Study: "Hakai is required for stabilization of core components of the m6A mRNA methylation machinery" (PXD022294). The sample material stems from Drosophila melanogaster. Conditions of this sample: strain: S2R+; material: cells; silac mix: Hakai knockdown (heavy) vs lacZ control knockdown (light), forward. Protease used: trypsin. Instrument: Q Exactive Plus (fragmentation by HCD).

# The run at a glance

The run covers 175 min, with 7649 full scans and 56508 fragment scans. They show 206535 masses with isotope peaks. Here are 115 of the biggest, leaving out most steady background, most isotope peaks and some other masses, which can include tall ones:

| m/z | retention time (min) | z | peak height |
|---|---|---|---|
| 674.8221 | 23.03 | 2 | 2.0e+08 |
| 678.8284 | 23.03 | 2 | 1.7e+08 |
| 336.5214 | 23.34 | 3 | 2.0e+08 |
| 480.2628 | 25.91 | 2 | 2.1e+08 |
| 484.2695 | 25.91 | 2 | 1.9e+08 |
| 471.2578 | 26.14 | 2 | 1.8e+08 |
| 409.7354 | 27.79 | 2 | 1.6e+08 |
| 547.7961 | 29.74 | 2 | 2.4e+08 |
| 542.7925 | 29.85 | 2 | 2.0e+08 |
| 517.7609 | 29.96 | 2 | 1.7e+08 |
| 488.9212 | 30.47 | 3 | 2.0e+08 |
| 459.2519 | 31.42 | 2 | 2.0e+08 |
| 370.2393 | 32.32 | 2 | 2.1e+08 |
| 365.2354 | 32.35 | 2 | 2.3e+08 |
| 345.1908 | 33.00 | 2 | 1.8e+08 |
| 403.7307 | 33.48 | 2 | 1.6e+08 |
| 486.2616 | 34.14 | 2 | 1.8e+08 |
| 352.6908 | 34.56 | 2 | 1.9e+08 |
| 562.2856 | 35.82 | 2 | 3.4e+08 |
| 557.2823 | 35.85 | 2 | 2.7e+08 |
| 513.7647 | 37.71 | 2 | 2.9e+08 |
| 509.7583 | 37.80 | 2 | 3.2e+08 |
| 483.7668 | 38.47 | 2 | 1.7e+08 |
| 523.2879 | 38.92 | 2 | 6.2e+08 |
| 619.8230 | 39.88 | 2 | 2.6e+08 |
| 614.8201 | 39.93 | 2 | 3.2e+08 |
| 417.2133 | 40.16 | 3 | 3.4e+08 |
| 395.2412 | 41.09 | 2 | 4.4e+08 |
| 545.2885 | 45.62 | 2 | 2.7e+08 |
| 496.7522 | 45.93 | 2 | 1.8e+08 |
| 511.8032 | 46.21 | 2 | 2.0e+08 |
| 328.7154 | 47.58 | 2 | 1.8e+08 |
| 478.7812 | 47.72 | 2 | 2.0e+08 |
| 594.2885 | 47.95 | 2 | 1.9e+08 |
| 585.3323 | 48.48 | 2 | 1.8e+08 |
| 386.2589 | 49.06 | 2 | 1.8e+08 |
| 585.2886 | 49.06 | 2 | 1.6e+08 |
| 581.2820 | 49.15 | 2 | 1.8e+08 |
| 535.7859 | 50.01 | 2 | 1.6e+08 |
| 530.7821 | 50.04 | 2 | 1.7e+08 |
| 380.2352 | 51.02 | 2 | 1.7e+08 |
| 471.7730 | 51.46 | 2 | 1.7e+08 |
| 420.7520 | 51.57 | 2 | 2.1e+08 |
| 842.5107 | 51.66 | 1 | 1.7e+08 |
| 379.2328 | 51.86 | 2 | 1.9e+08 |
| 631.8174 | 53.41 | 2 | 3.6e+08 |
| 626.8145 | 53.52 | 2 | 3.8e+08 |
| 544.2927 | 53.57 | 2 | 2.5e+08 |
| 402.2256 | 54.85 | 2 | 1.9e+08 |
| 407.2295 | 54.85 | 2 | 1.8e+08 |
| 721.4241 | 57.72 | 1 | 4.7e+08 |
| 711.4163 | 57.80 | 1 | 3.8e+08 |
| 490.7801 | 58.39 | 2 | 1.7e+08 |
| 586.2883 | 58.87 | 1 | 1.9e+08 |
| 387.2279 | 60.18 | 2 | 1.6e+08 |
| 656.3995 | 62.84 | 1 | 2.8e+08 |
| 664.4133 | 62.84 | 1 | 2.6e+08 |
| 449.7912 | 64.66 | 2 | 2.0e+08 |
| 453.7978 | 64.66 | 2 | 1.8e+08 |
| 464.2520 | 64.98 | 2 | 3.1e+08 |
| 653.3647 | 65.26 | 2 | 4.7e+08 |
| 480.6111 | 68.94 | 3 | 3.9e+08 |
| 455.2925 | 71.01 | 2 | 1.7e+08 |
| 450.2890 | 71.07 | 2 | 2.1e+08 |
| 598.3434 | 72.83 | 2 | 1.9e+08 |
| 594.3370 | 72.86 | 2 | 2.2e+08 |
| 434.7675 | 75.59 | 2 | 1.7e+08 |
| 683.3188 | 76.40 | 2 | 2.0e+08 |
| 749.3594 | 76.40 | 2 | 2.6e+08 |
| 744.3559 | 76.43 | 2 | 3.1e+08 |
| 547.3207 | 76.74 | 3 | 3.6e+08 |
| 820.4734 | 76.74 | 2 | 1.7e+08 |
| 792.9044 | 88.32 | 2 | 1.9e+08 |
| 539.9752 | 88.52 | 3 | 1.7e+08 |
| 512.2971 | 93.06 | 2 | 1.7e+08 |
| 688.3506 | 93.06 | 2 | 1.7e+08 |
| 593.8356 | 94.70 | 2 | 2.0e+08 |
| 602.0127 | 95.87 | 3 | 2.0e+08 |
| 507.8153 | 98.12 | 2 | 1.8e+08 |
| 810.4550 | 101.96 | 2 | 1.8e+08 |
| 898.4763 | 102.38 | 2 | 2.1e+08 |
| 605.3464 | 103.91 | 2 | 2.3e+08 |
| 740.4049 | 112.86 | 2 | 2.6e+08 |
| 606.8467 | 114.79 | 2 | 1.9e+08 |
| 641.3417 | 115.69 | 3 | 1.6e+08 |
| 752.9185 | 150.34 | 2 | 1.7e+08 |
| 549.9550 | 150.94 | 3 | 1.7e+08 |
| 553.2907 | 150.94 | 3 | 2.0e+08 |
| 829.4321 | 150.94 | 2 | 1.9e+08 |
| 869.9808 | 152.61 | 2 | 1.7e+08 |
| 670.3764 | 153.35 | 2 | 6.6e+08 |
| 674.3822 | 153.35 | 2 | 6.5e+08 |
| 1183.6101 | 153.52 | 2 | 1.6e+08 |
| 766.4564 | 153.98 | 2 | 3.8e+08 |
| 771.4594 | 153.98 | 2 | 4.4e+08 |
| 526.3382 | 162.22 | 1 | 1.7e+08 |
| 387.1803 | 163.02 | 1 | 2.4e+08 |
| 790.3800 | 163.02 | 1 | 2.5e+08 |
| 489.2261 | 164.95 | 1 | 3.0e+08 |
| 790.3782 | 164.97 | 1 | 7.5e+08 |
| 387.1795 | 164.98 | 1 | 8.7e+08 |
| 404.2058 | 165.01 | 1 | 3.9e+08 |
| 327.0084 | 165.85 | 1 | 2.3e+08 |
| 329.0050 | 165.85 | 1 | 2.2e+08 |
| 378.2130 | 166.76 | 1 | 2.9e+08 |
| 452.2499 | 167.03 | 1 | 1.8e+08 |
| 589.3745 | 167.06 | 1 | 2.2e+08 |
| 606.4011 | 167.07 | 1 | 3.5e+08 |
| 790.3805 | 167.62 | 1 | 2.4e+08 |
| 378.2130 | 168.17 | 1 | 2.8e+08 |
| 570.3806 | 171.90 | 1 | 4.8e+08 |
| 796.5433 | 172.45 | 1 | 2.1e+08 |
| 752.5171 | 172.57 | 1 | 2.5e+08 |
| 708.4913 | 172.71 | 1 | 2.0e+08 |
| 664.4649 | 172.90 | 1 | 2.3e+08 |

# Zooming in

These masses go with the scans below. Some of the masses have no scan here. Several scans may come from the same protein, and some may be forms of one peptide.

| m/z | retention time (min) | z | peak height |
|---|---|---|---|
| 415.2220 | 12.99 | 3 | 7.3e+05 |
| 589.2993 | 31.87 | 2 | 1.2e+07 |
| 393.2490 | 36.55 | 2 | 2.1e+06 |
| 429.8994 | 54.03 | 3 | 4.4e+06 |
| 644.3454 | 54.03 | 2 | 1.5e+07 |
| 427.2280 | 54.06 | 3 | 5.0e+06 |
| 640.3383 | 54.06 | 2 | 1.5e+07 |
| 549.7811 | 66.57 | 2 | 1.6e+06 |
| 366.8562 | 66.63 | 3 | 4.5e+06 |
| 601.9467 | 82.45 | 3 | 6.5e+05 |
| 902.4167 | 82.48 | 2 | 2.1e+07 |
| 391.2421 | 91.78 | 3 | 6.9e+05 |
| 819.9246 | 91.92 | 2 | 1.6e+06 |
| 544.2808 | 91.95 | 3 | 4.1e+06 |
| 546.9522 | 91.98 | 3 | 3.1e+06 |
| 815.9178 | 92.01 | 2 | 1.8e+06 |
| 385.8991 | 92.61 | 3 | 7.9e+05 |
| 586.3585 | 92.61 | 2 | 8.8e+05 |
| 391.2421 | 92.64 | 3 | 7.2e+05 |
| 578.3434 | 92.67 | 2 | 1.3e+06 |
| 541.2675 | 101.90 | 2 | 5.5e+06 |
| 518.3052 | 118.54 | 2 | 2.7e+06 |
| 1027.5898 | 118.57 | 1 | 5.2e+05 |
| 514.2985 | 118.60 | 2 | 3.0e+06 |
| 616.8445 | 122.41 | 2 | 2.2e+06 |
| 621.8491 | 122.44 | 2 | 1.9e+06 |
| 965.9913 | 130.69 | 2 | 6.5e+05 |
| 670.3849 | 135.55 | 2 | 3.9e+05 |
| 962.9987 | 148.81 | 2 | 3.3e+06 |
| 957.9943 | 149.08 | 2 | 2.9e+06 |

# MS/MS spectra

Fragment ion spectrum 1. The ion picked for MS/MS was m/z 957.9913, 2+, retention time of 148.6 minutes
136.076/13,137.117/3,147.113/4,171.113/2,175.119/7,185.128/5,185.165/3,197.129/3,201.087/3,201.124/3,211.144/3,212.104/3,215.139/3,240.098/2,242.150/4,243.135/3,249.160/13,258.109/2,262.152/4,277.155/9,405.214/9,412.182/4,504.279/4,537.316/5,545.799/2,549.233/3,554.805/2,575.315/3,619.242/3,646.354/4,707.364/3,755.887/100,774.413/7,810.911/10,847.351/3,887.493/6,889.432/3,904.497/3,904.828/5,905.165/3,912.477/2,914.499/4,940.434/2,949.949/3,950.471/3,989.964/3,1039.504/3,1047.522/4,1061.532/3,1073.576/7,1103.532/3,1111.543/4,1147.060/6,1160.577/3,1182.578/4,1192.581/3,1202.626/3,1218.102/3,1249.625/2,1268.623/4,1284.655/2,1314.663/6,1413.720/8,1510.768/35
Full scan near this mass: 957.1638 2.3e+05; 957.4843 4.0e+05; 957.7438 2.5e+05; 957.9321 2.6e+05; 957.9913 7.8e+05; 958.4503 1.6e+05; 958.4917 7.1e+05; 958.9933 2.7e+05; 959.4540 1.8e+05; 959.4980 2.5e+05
Peak annotations:
y(1) +R	175.12
y(2) +S	262.15
y(4) +LE	504.28
y(5) +A	575.32
y(6) +A	646.35
y(7) +Q	774.41
y(8) +I	887.49
y(9) +W	1073.58
y(10) +E	1202.63
y(12) +PN	1413.72
y(12)^2	707.36
y(13) +P	1510.77
y(13)^2	755.89
b(2) +YL	277.16
b(3) +Q	405.21
y(14)-H2O^2	810.91
a(2)	249.16
internal AL	185.13
internal PN	212.10
internal LE-CO	215.14
internal LQ	242.15
internal LE	243.14
immonium Y	136.08
Interpretation: YLQPPNEWIQAALESR (very strong)

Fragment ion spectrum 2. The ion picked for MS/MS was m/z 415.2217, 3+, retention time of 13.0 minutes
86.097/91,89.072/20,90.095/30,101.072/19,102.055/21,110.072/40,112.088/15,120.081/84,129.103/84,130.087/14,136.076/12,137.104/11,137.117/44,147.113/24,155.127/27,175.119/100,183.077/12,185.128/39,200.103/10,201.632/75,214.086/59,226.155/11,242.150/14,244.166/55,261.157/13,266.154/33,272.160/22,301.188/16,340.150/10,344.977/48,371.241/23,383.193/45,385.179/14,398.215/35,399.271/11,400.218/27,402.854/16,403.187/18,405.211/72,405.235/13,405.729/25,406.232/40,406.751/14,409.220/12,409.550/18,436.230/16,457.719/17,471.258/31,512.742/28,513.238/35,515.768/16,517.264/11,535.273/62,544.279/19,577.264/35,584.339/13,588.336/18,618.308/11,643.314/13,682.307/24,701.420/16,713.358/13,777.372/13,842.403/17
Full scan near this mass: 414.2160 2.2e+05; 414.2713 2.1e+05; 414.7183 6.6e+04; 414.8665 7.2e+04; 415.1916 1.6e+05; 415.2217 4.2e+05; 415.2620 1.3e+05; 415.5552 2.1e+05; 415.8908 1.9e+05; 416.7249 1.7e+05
Peak annotations:
y(1) +R	175.12
y(3)^2 +AR	201.63
y(4)^2 +E	266.15
y(8)^2	515.77
b(6)	713.36
b(7) +E	842.40
b(9)^2 +AR	535.27
y(5)-NH3	643.31
prec-H2O^3	409.22
prec-NH3^3	409.55
immonium L/I	86.10
immonium Q	101.07
immonium E	102.06
immonium R-NH3	112.09
Interpretation: GREQLEEARR (strong)

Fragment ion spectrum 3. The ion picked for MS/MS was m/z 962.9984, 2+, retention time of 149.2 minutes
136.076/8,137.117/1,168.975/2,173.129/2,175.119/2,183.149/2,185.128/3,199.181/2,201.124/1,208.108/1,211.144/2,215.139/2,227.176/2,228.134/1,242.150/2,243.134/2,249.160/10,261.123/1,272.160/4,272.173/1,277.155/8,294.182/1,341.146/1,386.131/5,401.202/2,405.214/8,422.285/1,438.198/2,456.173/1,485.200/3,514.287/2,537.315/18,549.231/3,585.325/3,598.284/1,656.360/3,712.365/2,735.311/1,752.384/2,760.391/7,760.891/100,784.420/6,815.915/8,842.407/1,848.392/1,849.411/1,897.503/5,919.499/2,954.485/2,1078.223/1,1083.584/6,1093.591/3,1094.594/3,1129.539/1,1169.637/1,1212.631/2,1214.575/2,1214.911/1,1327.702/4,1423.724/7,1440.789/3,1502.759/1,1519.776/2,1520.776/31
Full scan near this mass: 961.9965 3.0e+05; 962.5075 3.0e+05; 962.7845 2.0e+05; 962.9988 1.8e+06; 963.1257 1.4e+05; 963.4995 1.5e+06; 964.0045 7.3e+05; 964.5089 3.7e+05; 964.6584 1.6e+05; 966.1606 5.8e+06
Relative to scan 1, this peptide measures about 10.01 Da heavier. The peaks in common include that scan's b(2) and b(3). Shifted by that mass: scan 1's y(1) to 185.13, y(2) to 272.16, y(4) to 514.29, y(5) to 585.33, y(6) to 656.36.
Peak annotations:
y(1) +R(+10.01)	185.13
y(2) +S	272.16
y(3) +E	401.20
y(4) +L	514.29
y(5) +A	585.33
y(6) +A	656.36
y(7) +Q	784.42
y(8) +I	897.50
y(9) +W	1083.58
y(10) +E	1212.63
y(12) +PN	1423.72
y(12)^2	712.37
y(13) +P	1520.78
y(13)^2	760.89
b(2) +YL	277.16
b(3) +Q	405.21
b(7)	842.41
y(13)-H2O	1502.76
y(13)-NH3^2	752.38
y(14)-H2O^2	815.92
a(2)	249.16
prec-NH3^2	954.49
internal LE-CO	215.14
internal LQ	242.15
internal LE	243.13
internal PNE	341.15
internal PPNE	438.20
immonium Y	136.08
Interpretation: YLQPPNEWIQAALESR(+10.01) (very strong)

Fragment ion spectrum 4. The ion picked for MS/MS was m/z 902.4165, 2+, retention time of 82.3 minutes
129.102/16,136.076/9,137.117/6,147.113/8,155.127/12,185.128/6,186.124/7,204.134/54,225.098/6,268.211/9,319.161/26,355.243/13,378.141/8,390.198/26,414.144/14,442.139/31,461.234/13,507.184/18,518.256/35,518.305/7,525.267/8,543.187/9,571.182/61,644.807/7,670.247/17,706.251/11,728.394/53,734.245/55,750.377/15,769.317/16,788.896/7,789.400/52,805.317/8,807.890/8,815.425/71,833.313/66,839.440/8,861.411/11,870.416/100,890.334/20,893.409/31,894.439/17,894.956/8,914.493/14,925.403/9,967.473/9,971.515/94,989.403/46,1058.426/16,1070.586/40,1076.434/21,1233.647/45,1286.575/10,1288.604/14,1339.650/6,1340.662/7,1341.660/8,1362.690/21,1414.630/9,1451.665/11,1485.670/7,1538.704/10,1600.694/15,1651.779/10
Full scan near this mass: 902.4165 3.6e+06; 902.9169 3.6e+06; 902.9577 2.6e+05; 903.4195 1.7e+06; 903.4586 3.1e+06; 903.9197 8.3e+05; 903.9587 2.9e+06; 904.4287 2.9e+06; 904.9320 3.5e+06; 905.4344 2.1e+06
Peak annotations:
y(1) +K	147.11
y(2) +G	204.13
y(3) +D	319.16
y(4) +A	390.20
y(5) +A	461.23
y(6) +G	518.26
y(8) +PL	728.39
y(9) +S	815.43
y(10) +V	914.49
y(11) +G	971.52
y(12) +V	1070.59
y(13) +Y	1233.65
y(14) +E	1362.69
y(15)^2 +H	750.38
y(16)^2 +D	807.89
b(3) +(+42.01)-M(+15.99)DH	442.14
b(4) +E	571.18
b(5) +Y	734.25
b(6) +V	833.31
b(7) +G	890.33
b(8) +V	989.40
b(9) +S	1076.43
b(11) +PL	1286.58
b(13) +GA	1414.63
b(14) +A	1485.67
b(15) +D	1600.69
y(1)-H2O	129.10
y(2)-H2O	186.12
b(3)-CH4SO	378.14
b(4)-CH4SO	507.18
b(5)-CH4SO	670.25
b(6)-CH4SO	769.32
b(8)-CH4SO	925.40
b(9)-H2O	1058.43
a(3)	414.14
a(4)	543.19
a(5)	706.25
a(6)	805.32
prec-CH4SO^2	870.42
prec-H2O^2	893.41
internal PLGAAD	525.27
immonium Y	136.08
Interpretation: (+42.01)-M(+15.99)DHEYVGVSPLGAADGK (very strong)

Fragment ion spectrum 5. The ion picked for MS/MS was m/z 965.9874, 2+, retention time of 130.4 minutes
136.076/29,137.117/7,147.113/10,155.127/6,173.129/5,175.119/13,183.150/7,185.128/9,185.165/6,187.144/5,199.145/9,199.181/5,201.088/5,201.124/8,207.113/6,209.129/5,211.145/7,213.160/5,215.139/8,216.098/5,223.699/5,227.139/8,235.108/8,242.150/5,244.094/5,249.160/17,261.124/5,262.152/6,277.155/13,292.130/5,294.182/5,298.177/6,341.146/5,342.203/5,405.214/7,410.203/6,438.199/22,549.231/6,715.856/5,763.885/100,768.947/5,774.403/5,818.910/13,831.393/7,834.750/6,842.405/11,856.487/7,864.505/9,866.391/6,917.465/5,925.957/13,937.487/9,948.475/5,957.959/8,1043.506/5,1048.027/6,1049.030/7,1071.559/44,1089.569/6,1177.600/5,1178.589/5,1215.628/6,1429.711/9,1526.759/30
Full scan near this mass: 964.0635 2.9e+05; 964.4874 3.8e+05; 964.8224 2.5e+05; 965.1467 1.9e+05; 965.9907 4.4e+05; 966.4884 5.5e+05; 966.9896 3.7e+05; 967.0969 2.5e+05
Peak annotations:
y(1) +R	175.12
y(2) +S	262.15
y(9)	1089.57
y(12) +PNE	1429.71
y(13) +P	1526.76
y(13)^2	763.89
b(2) +YL	277.16
b(3) +Q	405.21
b(7)	842.41
y(9)-H2O	1071.56
y(14)-H2O^2	818.91
a(2)	249.16
internal AL	185.13
internal NE-CO	216.10
internal LQ	242.15
internal NE	244.09
internal PNE	341.15
internal PPNE	438.20
immonium Y	136.08
Interpretation: YLQPPNEW(+15.99)IQAALESR (weak)

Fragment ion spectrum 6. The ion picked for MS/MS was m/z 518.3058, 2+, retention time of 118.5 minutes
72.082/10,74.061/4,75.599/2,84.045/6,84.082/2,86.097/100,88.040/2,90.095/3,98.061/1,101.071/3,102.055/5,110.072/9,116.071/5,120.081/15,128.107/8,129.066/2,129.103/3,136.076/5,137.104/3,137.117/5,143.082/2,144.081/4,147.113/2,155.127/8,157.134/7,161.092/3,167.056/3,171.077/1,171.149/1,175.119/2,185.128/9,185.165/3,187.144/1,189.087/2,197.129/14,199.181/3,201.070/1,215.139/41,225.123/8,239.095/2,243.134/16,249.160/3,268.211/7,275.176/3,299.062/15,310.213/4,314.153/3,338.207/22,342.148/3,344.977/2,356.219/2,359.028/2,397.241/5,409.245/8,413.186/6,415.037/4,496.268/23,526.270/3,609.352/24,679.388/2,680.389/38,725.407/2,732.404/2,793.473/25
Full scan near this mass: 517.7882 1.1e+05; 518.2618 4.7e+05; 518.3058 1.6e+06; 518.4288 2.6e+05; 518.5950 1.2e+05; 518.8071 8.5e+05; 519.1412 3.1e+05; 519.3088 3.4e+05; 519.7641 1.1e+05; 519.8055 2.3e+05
Peak annotations:
y(1) +K(+8.01)	155.13
y(2) +L	268.21
y(3) +C(+125.05)	496.27
y(4) +I	609.35
y(5) +A	680.39
y(6) +L	793.47
y(6)^2	397.24
b(2) +EL	243.13
b(3) +L	356.22
y(1)-H2O	137.12
b(2)-H2O	225.12
b(3)-H2O	338.21
b(4)-H2O	409.25
a(1)	102.06
a(2)	215.14
internal LA-CO	157.13
internal LA	185.13
internal IC(+125.05)-CO	314.15
internal IC(+125.05)	342.15
internal AIC(+125.05)	413.19
internal LAIC(+125.05)	526.27
immonium E-H2O	84.05
immonium L/I	86.10
Interpretation: ELLAIC(+125.05)LK(+8.01) (very strong)

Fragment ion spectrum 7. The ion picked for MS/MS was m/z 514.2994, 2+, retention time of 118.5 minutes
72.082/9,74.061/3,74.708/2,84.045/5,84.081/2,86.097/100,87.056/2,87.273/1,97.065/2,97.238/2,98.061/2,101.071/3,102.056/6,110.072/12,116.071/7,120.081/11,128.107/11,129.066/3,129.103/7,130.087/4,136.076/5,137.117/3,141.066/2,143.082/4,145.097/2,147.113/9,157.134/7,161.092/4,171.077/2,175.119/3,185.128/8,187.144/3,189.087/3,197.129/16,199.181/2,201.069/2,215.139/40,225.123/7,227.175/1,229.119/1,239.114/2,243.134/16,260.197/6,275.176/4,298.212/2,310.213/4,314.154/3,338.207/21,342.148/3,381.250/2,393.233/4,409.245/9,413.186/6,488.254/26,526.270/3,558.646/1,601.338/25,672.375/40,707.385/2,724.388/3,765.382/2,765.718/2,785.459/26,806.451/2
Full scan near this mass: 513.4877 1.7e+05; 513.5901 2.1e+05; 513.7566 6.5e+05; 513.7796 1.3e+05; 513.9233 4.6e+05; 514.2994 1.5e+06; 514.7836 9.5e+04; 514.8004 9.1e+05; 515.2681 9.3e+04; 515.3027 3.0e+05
Compared with scan 6, the neutral mass is about 8.01 Da lighter. Shared peaks include scan 6's b(2). Shifted by that mass: scan 6's y(1) to 147.11, y(2) to 260.20, y(3) to 488.25, y(4) to 601.34, y(5) to 672.38.
Peak annotations:
y(1) +K	147.11
y(2) +L	260.20
y(3) +C(+125.05)	488.25
y(4) +I	601.34
y(5) +A	672.38
y(6) +L	785.46
y(6)^2	393.23
b(2) +EL	243.13
y(1)-H2O	129.10
y(1)-NH3	130.09
b(2)-H2O	225.12
b(3)-H2O	338.21
b(4)-H2O	409.25
a(1)	102.06
a(2)	215.14
internal LA-CO	157.13
internal LA	185.13
internal LL-CO	199.18
internal LL	227.18
internal LLA	298.21
internal IC(+125.05)-CO	314.15
internal IC(+125.05)	342.15
internal AIC(+125.05)	413.19
internal LAIC(+125.05)	526.27
immonium E-H2O	84.05
immonium K-NH3	84.08
immonium L/I	86.10
Interpretation: ELLAIC(+125.05)LK (very strong)

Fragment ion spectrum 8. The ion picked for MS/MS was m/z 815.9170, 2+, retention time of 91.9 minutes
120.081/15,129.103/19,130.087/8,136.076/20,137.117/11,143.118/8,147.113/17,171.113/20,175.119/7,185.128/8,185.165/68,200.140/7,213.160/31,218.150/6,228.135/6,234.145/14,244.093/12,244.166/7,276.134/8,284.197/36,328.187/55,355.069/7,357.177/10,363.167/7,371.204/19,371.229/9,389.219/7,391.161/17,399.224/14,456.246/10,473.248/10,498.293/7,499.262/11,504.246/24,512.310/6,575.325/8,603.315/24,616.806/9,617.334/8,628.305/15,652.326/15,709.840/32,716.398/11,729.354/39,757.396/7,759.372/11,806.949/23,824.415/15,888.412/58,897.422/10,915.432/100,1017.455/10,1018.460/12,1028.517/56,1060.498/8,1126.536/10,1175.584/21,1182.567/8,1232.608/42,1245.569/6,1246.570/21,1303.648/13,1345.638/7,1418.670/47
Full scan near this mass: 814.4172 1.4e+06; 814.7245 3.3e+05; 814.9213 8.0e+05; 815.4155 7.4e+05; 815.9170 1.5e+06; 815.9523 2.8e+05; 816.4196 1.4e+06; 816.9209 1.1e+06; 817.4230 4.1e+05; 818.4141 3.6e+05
Peak annotations:
y(1) +K	147.11
y(2) +S	234.15
y(3) +H	371.20
y(4) +Q	499.26
y(5) +E	628.31
y(6) +T	729.35
y(7) +W	915.43
y(8) +I	1028.52
y(9) +F	1175.58
y(10) +G	1232.61
y(10)^2	616.81
y(11) +A	1303.65
y(11)^2	652.33
y(12) +D	1418.67
y(12)^2	709.84
y(13)^2 +V	759.37
b(2) +LV	213.16
b(3) +D	328.19
b(4) +A	399.22
b(5) +G	456.25
b(6) +F	603.32
b(7) +I	716.40
y(1)-H2O	129.10
y(1)-NH3	130.09
y(7)-H2O	897.42
a(2)	185.17
a(4)	371.23
internal DAG	244.09
internal AGF	276.13
internal AGFI	389.22
internal DAGF	391.16
immonium F	120.08
Interpretation: LVDAGFIWTEQHSK (very strong)

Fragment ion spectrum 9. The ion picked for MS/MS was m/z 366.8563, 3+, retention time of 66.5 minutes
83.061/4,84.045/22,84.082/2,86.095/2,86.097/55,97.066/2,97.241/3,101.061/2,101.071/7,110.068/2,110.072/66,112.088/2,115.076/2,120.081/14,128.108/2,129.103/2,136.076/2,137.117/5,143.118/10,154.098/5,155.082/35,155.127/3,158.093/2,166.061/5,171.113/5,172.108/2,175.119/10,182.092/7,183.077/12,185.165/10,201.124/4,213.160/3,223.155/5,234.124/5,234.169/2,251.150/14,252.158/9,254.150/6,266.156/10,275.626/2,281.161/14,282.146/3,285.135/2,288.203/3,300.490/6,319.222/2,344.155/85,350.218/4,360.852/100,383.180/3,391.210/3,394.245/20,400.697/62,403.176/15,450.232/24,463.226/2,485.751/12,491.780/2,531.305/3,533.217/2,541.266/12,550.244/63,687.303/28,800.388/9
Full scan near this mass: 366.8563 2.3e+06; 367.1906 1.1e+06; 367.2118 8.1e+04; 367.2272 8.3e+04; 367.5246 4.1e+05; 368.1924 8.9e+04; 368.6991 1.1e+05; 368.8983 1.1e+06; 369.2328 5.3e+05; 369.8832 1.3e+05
Peak annotations:
y(1) +R	175.12
y(2) +C(+125.05)	403.18
y(3) +F	550.24
y(3)^2	275.63
y(4) +H	687.30
y(4)^2	344.16
y(5) +L	800.39
y(5)^2	400.70
y(6)^2 +V	450.23
y(6)^3	300.49
y(7)^2 +A	485.75
y(1)-NH3	158.09
y(3)-NH3	533.22
b(2)-H2O	182.09
b(2)-NH3	183.08
b(3)-H2O	281.16
b(3)-NH3	282.15
b(4)-H2O	394.25
b(5)-H2O	531.31
b(5)-H2O^2	266.16
a(1)	101.07
a(2)	172.11
prec-H2O^3	360.85
internal AV-CO	143.12
internal AV	171.11
internal VL-CO	185.17
internal VL	213.16
internal LH-CO	223.16
internal LH	251.15
internal HF	285.14
internal VLH	350.22
immonium Q-NH3	84.05
immonium L/I	86.10
immonium H	110.07
immonium R-NH3	112.09
immonium F	120.08
Interpretation: QAVLHFC(+125.05)R (very strong)

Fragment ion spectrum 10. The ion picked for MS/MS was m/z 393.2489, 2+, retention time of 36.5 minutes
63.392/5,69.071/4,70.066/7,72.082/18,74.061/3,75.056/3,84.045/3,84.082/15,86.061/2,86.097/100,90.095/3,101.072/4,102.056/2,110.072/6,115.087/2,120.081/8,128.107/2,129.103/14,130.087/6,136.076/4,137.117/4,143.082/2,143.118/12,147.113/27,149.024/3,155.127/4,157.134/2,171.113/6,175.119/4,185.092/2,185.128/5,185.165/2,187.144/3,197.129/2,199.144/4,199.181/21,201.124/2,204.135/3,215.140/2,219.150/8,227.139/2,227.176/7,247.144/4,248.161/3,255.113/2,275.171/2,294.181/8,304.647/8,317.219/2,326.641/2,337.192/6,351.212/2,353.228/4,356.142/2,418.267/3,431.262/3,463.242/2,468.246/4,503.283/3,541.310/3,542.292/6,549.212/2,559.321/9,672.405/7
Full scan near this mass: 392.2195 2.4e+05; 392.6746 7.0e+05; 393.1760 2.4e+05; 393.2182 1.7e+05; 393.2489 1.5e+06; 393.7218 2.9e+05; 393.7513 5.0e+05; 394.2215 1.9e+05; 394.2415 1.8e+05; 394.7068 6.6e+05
Peak annotations:
y(1) +K	147.11
y(2) +G	204.14
y(3) +L	317.22
y(4) +N	431.26
y(5) +Q	559.32
y(6) +L	672.41
b(2) +IL	227.18
y(1)-H2O	129.10
y(1)-NH3	130.09
y(5)-NH3	542.29
a(2)	199.18
internal LG-CO	143.12
internal LG	171.11
immonium Q-NH3	84.05
immonium K-NH3	84.08
immonium L/I	86.10
immonium Q	101.07
Interpretation: ILQNLGK (very strong)

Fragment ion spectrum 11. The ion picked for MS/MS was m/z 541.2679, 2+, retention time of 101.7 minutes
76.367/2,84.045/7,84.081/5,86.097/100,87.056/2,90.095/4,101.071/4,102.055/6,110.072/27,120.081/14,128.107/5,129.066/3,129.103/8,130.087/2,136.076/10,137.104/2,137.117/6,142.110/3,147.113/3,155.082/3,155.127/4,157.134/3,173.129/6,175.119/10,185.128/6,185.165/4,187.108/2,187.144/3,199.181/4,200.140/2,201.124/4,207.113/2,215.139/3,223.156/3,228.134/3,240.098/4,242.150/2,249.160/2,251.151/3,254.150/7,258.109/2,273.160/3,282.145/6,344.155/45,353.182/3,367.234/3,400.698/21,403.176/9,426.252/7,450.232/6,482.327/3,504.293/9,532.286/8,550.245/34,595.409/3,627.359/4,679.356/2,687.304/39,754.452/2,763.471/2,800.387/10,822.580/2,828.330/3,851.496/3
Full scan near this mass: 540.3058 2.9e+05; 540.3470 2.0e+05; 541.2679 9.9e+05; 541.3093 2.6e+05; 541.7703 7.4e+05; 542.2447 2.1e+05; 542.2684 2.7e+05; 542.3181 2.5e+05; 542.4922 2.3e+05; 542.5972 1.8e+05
Compared with scan 9, this peptide measures about 17.03 Da lighter. The peaks in common include scan 9's y(1), y(2), y(3), y(4), y(4)^2, y(5), y(5)^2 and y(6)^2.
Peak annotations:
y(1) +R	175.12
y(2) +C(+125.05)	403.18
y(3) +F	550.25
y(4) +H	687.30
y(4)^2	344.16
y(5) +L	800.39
y(5)^2	400.70
y(6)^2 +V	450.23
b(3) +(-17.03)-QAV	282.15
b(5) +LH	532.29
b(6) +F	679.36
a(1)	84.05
a(2)	155.08
a(3)	254.15
a(5)	504.29
internal LH-CO	223.16
internal LH	251.15
immonium L/I	86.10
immonium Q	101.07
immonium H	110.07
immonium F	120.08
Interpretation: (-17.03)-QAVLHFC(+125.05)R (very strong)

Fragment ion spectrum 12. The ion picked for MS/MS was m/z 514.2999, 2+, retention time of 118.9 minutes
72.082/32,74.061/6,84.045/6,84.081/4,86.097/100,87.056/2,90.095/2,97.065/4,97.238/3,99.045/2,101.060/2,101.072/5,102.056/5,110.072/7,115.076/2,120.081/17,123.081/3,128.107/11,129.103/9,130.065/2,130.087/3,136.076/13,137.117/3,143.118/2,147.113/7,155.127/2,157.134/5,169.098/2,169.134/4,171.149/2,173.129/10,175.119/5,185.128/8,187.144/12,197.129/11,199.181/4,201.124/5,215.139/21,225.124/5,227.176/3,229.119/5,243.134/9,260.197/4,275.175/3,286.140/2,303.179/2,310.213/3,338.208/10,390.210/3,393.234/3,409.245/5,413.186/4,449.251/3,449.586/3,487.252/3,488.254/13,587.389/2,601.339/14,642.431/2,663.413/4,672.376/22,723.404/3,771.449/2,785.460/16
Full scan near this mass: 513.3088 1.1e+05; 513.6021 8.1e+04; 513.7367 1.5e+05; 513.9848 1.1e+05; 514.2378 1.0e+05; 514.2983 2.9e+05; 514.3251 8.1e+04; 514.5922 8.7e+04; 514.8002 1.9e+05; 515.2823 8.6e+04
Same precursor as scan 7 and at about the same time. Shared peaks include that scan's b(2), y(1), y(2), y(3), y(4), y(5), y(6) and y(6)^2.
Peak annotations:
y(1) +K	147.11
y(2) +L	260.20
y(3) +C(+125.05)	488.25
y(4) +I	601.34
y(5) +A	672.38
y(6) +L	785.46
y(6)^2	393.23
b(2) +EL	243.13
y(1)-H2O	129.10
y(1)-NH3	130.09
b(2)-H2O	225.12
b(3)-H2O	338.21
b(4)-H2O	409.25
a(1)	102.06
a(2)	215.14
internal LA-CO	157.13
internal LA	185.13
internal LL-CO	199.18
internal LL	227.18
internal AIC(+125.05)	413.19
immonium E-H2O	84.05
immonium K-NH3	84.08
immonium L/I	86.10
Interpretation: ELLAIC(+125.05)LK (very strong)

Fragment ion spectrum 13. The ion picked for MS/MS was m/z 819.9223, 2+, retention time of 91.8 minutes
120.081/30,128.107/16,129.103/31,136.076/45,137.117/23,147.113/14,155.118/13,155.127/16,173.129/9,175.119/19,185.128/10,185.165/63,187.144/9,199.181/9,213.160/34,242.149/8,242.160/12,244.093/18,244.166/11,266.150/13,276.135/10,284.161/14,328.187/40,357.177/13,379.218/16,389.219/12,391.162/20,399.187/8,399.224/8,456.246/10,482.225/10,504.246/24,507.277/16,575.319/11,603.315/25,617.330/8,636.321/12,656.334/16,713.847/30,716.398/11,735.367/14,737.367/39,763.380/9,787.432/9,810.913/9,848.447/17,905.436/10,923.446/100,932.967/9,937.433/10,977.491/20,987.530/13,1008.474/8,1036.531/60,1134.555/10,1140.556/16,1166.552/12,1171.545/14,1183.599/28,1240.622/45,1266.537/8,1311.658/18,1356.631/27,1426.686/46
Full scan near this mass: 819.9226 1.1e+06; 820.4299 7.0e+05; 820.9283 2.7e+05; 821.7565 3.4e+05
Compared with scan 8, this peptide measures about 8.01 Da heavier. Shared peaks include that scan's b(2), b(3), b(4), b(5), b(6) and b(7). Shifted by that mass: scan 8's y(1) to 155.13, y(2) to 242.16, y(3) to 379.22, y(4) to 507.28, y(5) to 636.32.
Peak annotations:
y(1) +K(+8.01)	155.13
y(2) +S	242.16
y(3) +H	379.22
y(4) +Q	507.28
y(5) +E	636.32
y(6) +T	737.37
y(7) +W	923.45
y(8) +I	1036.53
y(9) +F	1183.60
y(10) +G	1240.62
y(11) +A	1311.66
y(11)^2	656.33
y(12) +D	1426.69
y(12)^2	713.85
y(13)^2 +V	763.38
b(2) +LV	213.16
b(3) +D	328.19
b(4) +A	399.22
b(5) +G	456.25
b(6) +F	603.32
b(7) +I	716.40
y(1)-H2O	137.12
y(7)-H2O	905.44
a(2)	185.17
a(6)	575.32
prec-H2O^2	810.91
internal DAG	244.09
internal AGF	276.14
internal AGFI	389.22
internal DAGF	391.16
immonium F	120.08
Interpretation: LVDAGFIWTEQHSK(+8.01) (very strong)

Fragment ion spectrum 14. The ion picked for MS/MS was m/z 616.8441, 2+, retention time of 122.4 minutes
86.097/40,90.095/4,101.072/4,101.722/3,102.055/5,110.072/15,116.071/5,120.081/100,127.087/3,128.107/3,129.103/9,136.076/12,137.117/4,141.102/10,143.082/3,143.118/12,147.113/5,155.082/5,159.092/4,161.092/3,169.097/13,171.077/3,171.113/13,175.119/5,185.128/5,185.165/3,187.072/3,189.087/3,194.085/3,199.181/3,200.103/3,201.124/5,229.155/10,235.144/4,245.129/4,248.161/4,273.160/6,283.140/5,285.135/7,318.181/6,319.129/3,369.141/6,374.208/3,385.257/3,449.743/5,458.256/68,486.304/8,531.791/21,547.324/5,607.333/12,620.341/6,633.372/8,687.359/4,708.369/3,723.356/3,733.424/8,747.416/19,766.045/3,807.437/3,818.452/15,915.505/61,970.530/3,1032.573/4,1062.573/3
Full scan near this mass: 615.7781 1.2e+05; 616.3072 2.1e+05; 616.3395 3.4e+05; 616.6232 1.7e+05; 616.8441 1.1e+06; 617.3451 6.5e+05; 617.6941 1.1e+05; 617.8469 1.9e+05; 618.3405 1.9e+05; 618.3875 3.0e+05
Peak annotations:
y(2) +PI	229.16
y(3) +R	385.26
y(4) +T	486.30
y(5) +F	633.37
y(6) +N	747.42
y(6)^2	374.21
y(7) +A	818.45
y(8) +P	915.51
y(8)^2	458.26
y(9) +F	1062.57
y(9)^2	531.79
b(2) +GL	171.11
b(3) +F	318.18
y(8)-NH3^2	449.74
a(2)	143.12
internal PA-CO	141.10
internal PA	169.10
internal FP	245.13
internal PAN	283.14
internal PANFTR	687.36
immonium L/I	86.10
immonium F	120.08
Interpretation: GLFPANFTRPI (very strong)

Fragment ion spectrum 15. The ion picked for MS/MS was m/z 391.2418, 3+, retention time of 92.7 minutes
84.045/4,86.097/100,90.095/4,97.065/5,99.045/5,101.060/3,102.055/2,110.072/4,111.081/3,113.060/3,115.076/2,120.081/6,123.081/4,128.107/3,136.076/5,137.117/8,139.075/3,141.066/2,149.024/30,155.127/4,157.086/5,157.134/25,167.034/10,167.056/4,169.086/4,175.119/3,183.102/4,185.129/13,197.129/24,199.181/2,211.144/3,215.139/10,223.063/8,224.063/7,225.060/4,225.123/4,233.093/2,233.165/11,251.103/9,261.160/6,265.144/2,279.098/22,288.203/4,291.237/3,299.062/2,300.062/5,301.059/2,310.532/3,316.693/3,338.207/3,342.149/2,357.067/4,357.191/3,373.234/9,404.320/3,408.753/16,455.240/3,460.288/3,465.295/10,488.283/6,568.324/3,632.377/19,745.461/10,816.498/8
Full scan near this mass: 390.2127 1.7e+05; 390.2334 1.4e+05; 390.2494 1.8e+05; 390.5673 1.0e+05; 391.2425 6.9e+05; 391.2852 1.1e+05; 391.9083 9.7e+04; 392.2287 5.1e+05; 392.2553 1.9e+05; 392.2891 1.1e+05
Relative to scan 6, the neutral mass is about 136.11 Da heavier. Recurring here: scan 6's y(1). Shifted by that mass, divided by the ion's charge: that scan's y(2) to 404.32 (y(3) here), y(3) to 632.38 (y(4) here), y(4) to 745.46 (y(5) here), y(5) to 816.50 (y(6) here), y(6)^2 to 465.30 (y(7)^2 here).
Peak annotations:
y(1) +K(+8.01)	155.13
y(2) +K(+8.01)	291.24
y(3) +L	404.32
y(4) +C(+125.05)	632.38
y(4)^2	316.69
y(5) +I	745.46
y(5)^2	373.23
y(6) +A	816.50
y(6)^2	408.75
y(7)^2 +L	465.30
y(7)^3	310.53
y(1)-H2O	137.12
b(2)-H2O	225.12
b(3)-H2O	338.21
a(1)	102.06
a(2)	215.14
internal LA-CO	157.13
internal LA	185.13
internal IC(+125.05)	342.15
immonium E-H2O	84.05
immonium L/I	86.10
Interpretation: ELLAIC(+125.05)LK(+8.01)K(+8.01) (very strong)

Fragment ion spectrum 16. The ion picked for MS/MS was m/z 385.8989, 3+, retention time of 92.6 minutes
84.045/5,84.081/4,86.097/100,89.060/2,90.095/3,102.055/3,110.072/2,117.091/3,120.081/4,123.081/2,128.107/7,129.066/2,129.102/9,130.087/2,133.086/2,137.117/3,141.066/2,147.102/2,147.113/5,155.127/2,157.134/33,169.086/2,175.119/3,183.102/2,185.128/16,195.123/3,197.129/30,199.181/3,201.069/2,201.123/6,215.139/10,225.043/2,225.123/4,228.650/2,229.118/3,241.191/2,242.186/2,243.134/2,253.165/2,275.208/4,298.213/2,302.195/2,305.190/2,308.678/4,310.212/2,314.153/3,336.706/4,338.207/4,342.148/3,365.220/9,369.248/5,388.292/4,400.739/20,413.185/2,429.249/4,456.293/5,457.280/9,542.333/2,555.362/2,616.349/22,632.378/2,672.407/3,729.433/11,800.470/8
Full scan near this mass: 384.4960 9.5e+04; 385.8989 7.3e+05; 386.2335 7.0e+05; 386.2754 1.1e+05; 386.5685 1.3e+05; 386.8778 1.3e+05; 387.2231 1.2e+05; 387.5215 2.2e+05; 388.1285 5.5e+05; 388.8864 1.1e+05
Compared with scan 15, the neutral mass is about 16.03 Da lighter. Moved by the same mass, divided by the ion's charge: scan 15's y(2) to 275.21, y(3) to 388.29, y(4) to 616.35, y(4)^2 to 308.68, y(5) to 729.43.
Peak annotations:
y(1) +K	147.11
y(2) +K	275.21
y(3) +L	388.29
y(4) +C(+125.05)	616.35
y(4)^2	308.68
y(5) +I	729.43
y(5)^2	365.22
y(6) +A	800.47
y(6)^2	400.74
y(7)^2 +L	457.28
y(7)^3	305.19
b(2) +EL	243.13
y(1)-H2O	129.10
y(1)-NH3	130.09
b(2)-H2O	225.12
b(3)-H2O	338.21
a(1)	102.06
a(2)	215.14
internal LA-CO	157.13
internal LA	185.13
internal LK	242.19
internal LLA	298.21
internal IC(+125.05)-CO	314.15
internal IC(+125.05)	342.15
internal AIC(+125.05)	413.19
immonium E-H2O	84.05
immonium K-NH3	84.08
immonium L/I	86.10
Interpretation: ELLAIC(+125.05)LKK (very strong)

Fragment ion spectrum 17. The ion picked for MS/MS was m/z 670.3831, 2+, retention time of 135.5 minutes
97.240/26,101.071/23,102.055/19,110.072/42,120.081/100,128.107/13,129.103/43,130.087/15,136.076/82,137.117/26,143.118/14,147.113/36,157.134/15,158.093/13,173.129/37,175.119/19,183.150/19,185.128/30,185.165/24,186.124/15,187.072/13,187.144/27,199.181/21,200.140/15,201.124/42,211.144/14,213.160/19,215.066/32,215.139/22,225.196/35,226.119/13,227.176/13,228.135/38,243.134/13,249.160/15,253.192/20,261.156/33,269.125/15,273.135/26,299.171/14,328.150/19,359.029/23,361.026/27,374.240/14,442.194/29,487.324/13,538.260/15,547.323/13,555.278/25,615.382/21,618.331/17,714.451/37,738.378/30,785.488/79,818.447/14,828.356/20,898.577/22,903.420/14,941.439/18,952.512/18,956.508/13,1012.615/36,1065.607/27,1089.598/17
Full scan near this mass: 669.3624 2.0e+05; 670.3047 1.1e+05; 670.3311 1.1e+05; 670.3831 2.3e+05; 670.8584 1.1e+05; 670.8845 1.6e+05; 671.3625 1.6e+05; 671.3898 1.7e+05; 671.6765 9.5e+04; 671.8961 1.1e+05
Peak annotations: none made
Interpretation: no reliable match

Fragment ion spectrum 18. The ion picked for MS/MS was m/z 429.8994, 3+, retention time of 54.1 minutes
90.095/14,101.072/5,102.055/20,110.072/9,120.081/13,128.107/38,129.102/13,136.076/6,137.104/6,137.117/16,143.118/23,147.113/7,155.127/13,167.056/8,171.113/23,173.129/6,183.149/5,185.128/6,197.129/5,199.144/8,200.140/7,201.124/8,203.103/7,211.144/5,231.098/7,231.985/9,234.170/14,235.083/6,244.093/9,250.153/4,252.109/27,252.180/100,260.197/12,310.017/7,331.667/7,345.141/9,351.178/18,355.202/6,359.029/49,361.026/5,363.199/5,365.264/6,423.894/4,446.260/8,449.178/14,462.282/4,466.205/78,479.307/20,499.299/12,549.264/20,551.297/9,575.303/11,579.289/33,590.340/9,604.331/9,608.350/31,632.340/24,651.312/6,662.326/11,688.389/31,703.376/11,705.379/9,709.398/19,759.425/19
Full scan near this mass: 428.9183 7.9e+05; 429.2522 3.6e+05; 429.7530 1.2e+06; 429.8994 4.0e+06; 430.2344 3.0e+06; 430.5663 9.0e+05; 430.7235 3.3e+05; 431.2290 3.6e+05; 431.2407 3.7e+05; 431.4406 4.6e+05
Peak annotations:
y(1) +K(+8.01)	155.13
y(2) +P	252.18
y(3) +I	365.26
y(4) +N	479.31
y(5) +E	608.35
y(6) +T	709.40
y(6)^2	355.20
b(2) +NH	252.11
b(3) +V	351.18
b(4) +D	466.21
b(5) +I	579.29
y(1)-H2O	137.12
y(2)-H2O	234.17
y(4)-NH3	462.28
y(5)-H2O	590.34
b(2)-NH3	235.08
b(4)-NH3	449.18
b(6)-H2O	662.33
b(6)-H2O^2	331.67
a(5)	551.30
prec-H2O^3	423.89
internal IP-CO	183.15
internal TE-CO	203.10
internal IP	211.14
internal TE	231.10
internal EN	244.09
internal TEN	345.14
immonium E	102.06
immonium H	110.07
Interpretation: NHVDITENIPK(+8.01) (very strong)

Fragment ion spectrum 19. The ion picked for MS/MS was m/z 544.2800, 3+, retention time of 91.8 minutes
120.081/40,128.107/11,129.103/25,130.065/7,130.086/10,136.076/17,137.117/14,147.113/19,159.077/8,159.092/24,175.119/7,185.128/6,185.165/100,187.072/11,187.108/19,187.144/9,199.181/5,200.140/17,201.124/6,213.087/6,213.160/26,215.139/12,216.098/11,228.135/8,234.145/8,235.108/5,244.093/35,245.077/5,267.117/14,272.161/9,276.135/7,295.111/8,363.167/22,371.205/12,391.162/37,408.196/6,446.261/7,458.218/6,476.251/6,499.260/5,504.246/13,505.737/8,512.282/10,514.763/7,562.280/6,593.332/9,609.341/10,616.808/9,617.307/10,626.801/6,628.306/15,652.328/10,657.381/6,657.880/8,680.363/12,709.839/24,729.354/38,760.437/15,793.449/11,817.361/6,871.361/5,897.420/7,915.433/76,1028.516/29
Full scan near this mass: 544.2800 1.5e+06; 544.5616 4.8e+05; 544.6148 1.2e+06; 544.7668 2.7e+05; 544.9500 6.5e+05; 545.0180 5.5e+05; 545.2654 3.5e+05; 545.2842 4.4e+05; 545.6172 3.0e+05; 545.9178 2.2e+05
Same neutral mass as scan 8, at another charge and at about the same time. The peaks in common include that scan's y(4), y(5), y(6), y(7), y(8), y(10)^2, y(11)^2 and y(12)^2.
Peak annotations:
y(1) +K	147.11
y(2) +S	234.15
y(3) +H	371.21
y(4) +Q	499.26
y(5) +E	628.31
y(6) +T	729.35
y(7) +W	915.43
y(7)^2	458.22
y(8) +I	1028.52
y(8)^2	514.76
y(10)^2 +GF	616.81
y(11)^2 +A	652.33
y(12)^2 +D	709.84
b(2) +LV	213.16
y(1)-H2O	129.10
y(1)-NH3	130.09
y(7)-H2O	897.42
a(2)	185.17
internal DA-CO	159.08
internal DA	187.07
internal DAG	244.09
internal AGF	276.14
internal DAGF	391.16
immonium F	120.08
immonium W	159.09
y(10)^2 13C	617.31
Interpretation: LVDAGFIWTEQHSK (very strong)

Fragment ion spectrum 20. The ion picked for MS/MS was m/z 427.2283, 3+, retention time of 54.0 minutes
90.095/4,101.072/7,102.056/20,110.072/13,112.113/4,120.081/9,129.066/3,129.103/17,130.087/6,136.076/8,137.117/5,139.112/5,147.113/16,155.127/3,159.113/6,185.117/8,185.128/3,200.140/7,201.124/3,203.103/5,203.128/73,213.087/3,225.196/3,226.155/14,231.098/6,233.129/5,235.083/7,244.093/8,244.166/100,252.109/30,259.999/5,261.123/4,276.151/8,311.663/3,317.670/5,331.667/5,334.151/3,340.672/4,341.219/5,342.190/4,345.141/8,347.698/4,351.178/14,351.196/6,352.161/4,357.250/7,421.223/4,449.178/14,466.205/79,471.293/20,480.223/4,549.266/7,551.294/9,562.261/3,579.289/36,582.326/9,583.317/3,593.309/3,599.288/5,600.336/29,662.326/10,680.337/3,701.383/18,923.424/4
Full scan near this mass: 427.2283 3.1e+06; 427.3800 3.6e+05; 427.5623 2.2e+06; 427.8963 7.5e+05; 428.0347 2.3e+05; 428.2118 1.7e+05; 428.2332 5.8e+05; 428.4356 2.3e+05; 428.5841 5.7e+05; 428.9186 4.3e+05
Against scan 18, the neutral mass is about 8.01 Da lighter. The peaks in common include scan 18's b(2), b(3), b(4) and b(5). Moved by the same mass: that scan's y(1) to 147.11, y(2) to 244.17, y(3) to 357.25, y(4) to 471.29, y(5) to 600.34.
Peak annotations:
y(1) +K	147.11
y(2) +P	244.17
y(3) +I	357.25
y(4) +N	471.29
y(5) +E	600.34
y(6) +T	701.38
y(6)^2	351.20
y(10)^2	583.32
b(2) +NH	252.11
b(3) +V	351.18
b(4) +D	466.21
b(5) +I	579.29
b(6) +T	680.34
b(6)^2	340.67
b(8) +EN	923.42
y(1)-H2O	129.10
y(1)-NH3	130.09
y(2)-H2O	226.16
y(5)-H2O	582.33
y(6)-H2O^2	342.19
b(2)-NH3	235.08
b(3)-NH3	334.15
b(4)-NH3	449.18
b(5)-NH3	562.26
b(6)-H2O	662.33
b(6)-H2O^2	331.67
a(5)	551.29
prec-H2O^3	421.22
internal TE-CO	203.10
internal TE-H2O	213.09
internal TE	231.10
internal EN	244.09
internal TEN	345.14
internal HVD	352.16
immonium E	102.06
immonium H	110.07
Interpretation: NHVDITENIPK (very strong)

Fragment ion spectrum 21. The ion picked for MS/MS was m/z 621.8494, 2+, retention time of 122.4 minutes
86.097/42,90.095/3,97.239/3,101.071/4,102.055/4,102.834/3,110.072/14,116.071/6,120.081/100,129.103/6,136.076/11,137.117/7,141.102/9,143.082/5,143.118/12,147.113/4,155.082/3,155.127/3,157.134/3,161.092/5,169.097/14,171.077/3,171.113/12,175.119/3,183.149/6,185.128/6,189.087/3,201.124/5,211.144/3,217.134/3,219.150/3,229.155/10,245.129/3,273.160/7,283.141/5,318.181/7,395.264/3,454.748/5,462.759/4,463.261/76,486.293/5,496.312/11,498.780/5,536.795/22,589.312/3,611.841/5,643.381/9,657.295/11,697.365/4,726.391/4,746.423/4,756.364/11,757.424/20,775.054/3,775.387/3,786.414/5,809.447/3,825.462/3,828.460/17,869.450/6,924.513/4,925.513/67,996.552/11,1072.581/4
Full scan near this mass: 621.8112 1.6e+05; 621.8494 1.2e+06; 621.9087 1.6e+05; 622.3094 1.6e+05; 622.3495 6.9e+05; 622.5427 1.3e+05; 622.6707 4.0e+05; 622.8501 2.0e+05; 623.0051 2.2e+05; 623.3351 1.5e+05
Relative to scan 14, this peptide measures about 10.01 Da heavier. Shared peaks include scan 14's b(2), b(3) and y(2). Shifted by that mass: scan 14's y(3) to 395.26, y(4) to 496.31, y(5) to 643.38, y(6) to 757.42, y(7) to 828.46.
Peak annotations:
y(2) +PI	229.16
y(3) +R(+10.01)	395.26
y(4) +T	496.31
y(5) +F	643.38
y(6) +N	757.42
y(7) +A	828.46
y(8) +P	925.51
y(8)^2	463.26
y(9) +F	1072.58
y(9)^2	536.80
b(2) +GL	171.11
b(3) +F	318.18
y(2)-H2O	211.14
y(8)-NH3^2	454.75
a(2)	143.12
internal PA-CO	141.10
internal PA	169.10
internal FP-CO	217.13
internal FP	245.13
internal PAN	283.14
internal PANFTR(+10.01)	697.37
immonium L/I	86.10
immonium F	120.08
Interpretation: GLFPANFTR(+10.01)PI (very strong)

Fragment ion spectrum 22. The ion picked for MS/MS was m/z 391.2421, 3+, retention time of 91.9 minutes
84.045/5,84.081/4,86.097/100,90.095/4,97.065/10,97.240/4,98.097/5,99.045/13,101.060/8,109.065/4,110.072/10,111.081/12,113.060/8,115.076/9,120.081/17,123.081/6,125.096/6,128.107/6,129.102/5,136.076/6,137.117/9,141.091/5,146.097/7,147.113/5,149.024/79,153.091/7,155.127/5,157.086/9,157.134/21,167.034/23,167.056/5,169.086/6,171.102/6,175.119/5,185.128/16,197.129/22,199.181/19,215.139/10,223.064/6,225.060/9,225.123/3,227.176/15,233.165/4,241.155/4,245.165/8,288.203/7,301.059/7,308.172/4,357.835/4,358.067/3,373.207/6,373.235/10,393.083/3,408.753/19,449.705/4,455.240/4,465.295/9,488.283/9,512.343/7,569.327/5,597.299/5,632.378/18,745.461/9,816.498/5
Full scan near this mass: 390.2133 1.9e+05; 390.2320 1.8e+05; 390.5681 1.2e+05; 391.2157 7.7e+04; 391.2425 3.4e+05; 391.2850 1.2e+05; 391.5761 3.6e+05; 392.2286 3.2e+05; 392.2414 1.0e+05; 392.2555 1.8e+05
Same precursor as scan 15. The peaks in common include that scan's y(1), y(4), y(5), y(5)^2, y(6), y(6)^2 and y(7)^2.
Peak annotations:
y(1) +K(+8.01)	155.13
y(4) +C(+125.05)LK(+8.01)	632.38
y(5) +I	745.46
y(5)^2	373.24
y(6) +A	816.50
y(6)^2	408.75
y(7)^2 +L	465.30
y(1)-H2O	137.12
b(2)-H2O	225.12
a(2)	215.14
immonium E-H2O	84.05
immonium L/I	86.10
Interpretation: ELLAIC(+125.05)LK(+8.01)K(+8.01) (moderate)

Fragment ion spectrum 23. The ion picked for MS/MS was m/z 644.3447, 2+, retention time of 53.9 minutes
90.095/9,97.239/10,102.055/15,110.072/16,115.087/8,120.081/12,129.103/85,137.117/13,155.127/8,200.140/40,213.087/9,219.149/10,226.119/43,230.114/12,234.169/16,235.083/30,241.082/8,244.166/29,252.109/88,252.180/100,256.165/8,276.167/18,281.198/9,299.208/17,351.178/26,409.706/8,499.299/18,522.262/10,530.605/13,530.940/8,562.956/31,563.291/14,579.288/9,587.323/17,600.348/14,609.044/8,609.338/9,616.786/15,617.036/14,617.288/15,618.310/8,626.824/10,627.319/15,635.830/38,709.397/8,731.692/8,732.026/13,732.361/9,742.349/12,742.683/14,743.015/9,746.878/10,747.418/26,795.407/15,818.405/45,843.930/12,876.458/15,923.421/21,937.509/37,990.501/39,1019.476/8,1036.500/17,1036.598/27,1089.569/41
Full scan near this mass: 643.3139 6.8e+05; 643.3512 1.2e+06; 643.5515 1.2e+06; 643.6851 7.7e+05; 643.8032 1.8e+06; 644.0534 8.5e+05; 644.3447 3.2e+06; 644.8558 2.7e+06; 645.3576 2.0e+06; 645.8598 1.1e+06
Same neutral mass as scan 18, at another charge and at about the same time. The peaks in common include that scan's b(2), b(3), b(5), y(1), y(2) and y(6).
Peak annotations:
y(1) +K(+8.01)	155.13
y(2) +P	252.18
y(6)	709.40
y(8) +DI	937.51
y(10)^2 +HV	587.32
b(2) +NH	252.11
b(3) +V	351.18
b(5) +DI	579.29
b(8) +TEN	923.42
b(9) +I	1036.50
y(1)-H2O	137.12
y(2)-H2O	234.17
b(2)-NH3	235.08
b(9)-NH3	1019.48
prec-NH3^2	635.83
immonium E	102.06
immonium H	110.07
Interpretation: NHVDITENIPK(+8.01) (very strong)

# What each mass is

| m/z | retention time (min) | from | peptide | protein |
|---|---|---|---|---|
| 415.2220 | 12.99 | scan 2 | GREQLEEARR | Amph |
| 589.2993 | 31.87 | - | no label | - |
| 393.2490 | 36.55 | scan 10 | ILQNLGK | Amph |
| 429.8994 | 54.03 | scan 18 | NHVDITENIPK(+8.01) | Nmd3 |
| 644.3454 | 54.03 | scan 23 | NHVDITENIPK(+8.01) | Nmd3 |
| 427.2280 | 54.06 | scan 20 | NHVDITENIPK | Nmd3 |
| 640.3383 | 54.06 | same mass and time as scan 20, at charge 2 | NHVDITENIPK | Nmd3 |
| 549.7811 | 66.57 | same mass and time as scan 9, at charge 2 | QAVLHFC(+125.05)R | Nmd3 |
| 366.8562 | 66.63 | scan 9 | QAVLHFC(+125.05)R | Nmd3 |
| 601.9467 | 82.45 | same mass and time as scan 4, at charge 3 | (+42.01)-M(+15.99)DHEYVGVSPLGAADGK | Nmd3 |
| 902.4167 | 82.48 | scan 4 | (+42.01)-M(+15.99)DHEYVGVSPLGAADGK | Nmd3 |
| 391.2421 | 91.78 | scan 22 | ELLAIC(+125.05)LK(+8.01)K(+8.01) (uncertain) | Nmd3, if the peptide is right |
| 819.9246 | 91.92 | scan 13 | LVDAGFIWTEQHSK(+8.01) | Nmd3 |
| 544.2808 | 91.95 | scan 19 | LVDAGFIWTEQHSK | Nmd3 |
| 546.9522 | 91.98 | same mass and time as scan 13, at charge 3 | LVDAGFIWTEQHSK(+8.01) | Nmd3 |
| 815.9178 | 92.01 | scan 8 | LVDAGFIWTEQHSK | Nmd3 |
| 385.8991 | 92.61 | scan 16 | ELLAIC(+125.05)LKK | Nmd3 |
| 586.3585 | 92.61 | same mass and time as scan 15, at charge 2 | ELLAIC(+125.05)LK(+8.01)K(+8.01) | Nmd3 |
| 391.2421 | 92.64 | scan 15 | ELLAIC(+125.05)LK(+8.01)K(+8.01) | Nmd3 |
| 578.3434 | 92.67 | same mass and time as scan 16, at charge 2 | ELLAIC(+125.05)LKK | Nmd3 |
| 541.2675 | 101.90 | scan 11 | (-17.03)-QAVLHFC(+125.05)R | Nmd3 |
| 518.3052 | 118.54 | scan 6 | ELLAIC(+125.05)LK(+8.01) | Nmd3 |
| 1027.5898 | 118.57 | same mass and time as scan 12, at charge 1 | ELLAIC(+125.05)LK | Nmd3 |
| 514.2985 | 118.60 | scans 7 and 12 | ELLAIC(+125.05)LK | Nmd3 |
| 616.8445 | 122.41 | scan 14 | GLFPANFTRPI | Amph |
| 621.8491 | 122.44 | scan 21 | GLFPANFTR(+10.01)PI | Amph |
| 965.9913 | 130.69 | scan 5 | YLQPPNEW(+15.99)IQAALESR (only a guess) | Nmd3, if the peptide is right |
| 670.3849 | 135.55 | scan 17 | no label | - |
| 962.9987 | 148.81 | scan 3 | YLQPPNEWIQAALESR(+10.01) | Nmd3 |
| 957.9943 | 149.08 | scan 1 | YLQPPNEWIQAALESR | Nmd3 |

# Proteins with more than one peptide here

- Scans 1, 3, 4, 6, 7, 8, 9, 11, 12, 13, 15, 16, 18, 19, 20 and 23: 7 peptides of 60S ribosomal export protein NMD3 (Nmd3, O46050). These scans cover residues 1-17, 48-66, 71-95 and 104-117 of its 521 residues. Scans 5 and 22 may belong here too.
- Scans 2, 10, 14 and 21: 3 peptides of Amphiphysin (Amph, Q7KLE5). These scans cover residues 24-30, 171-180 and 592-602 of its 602 residues.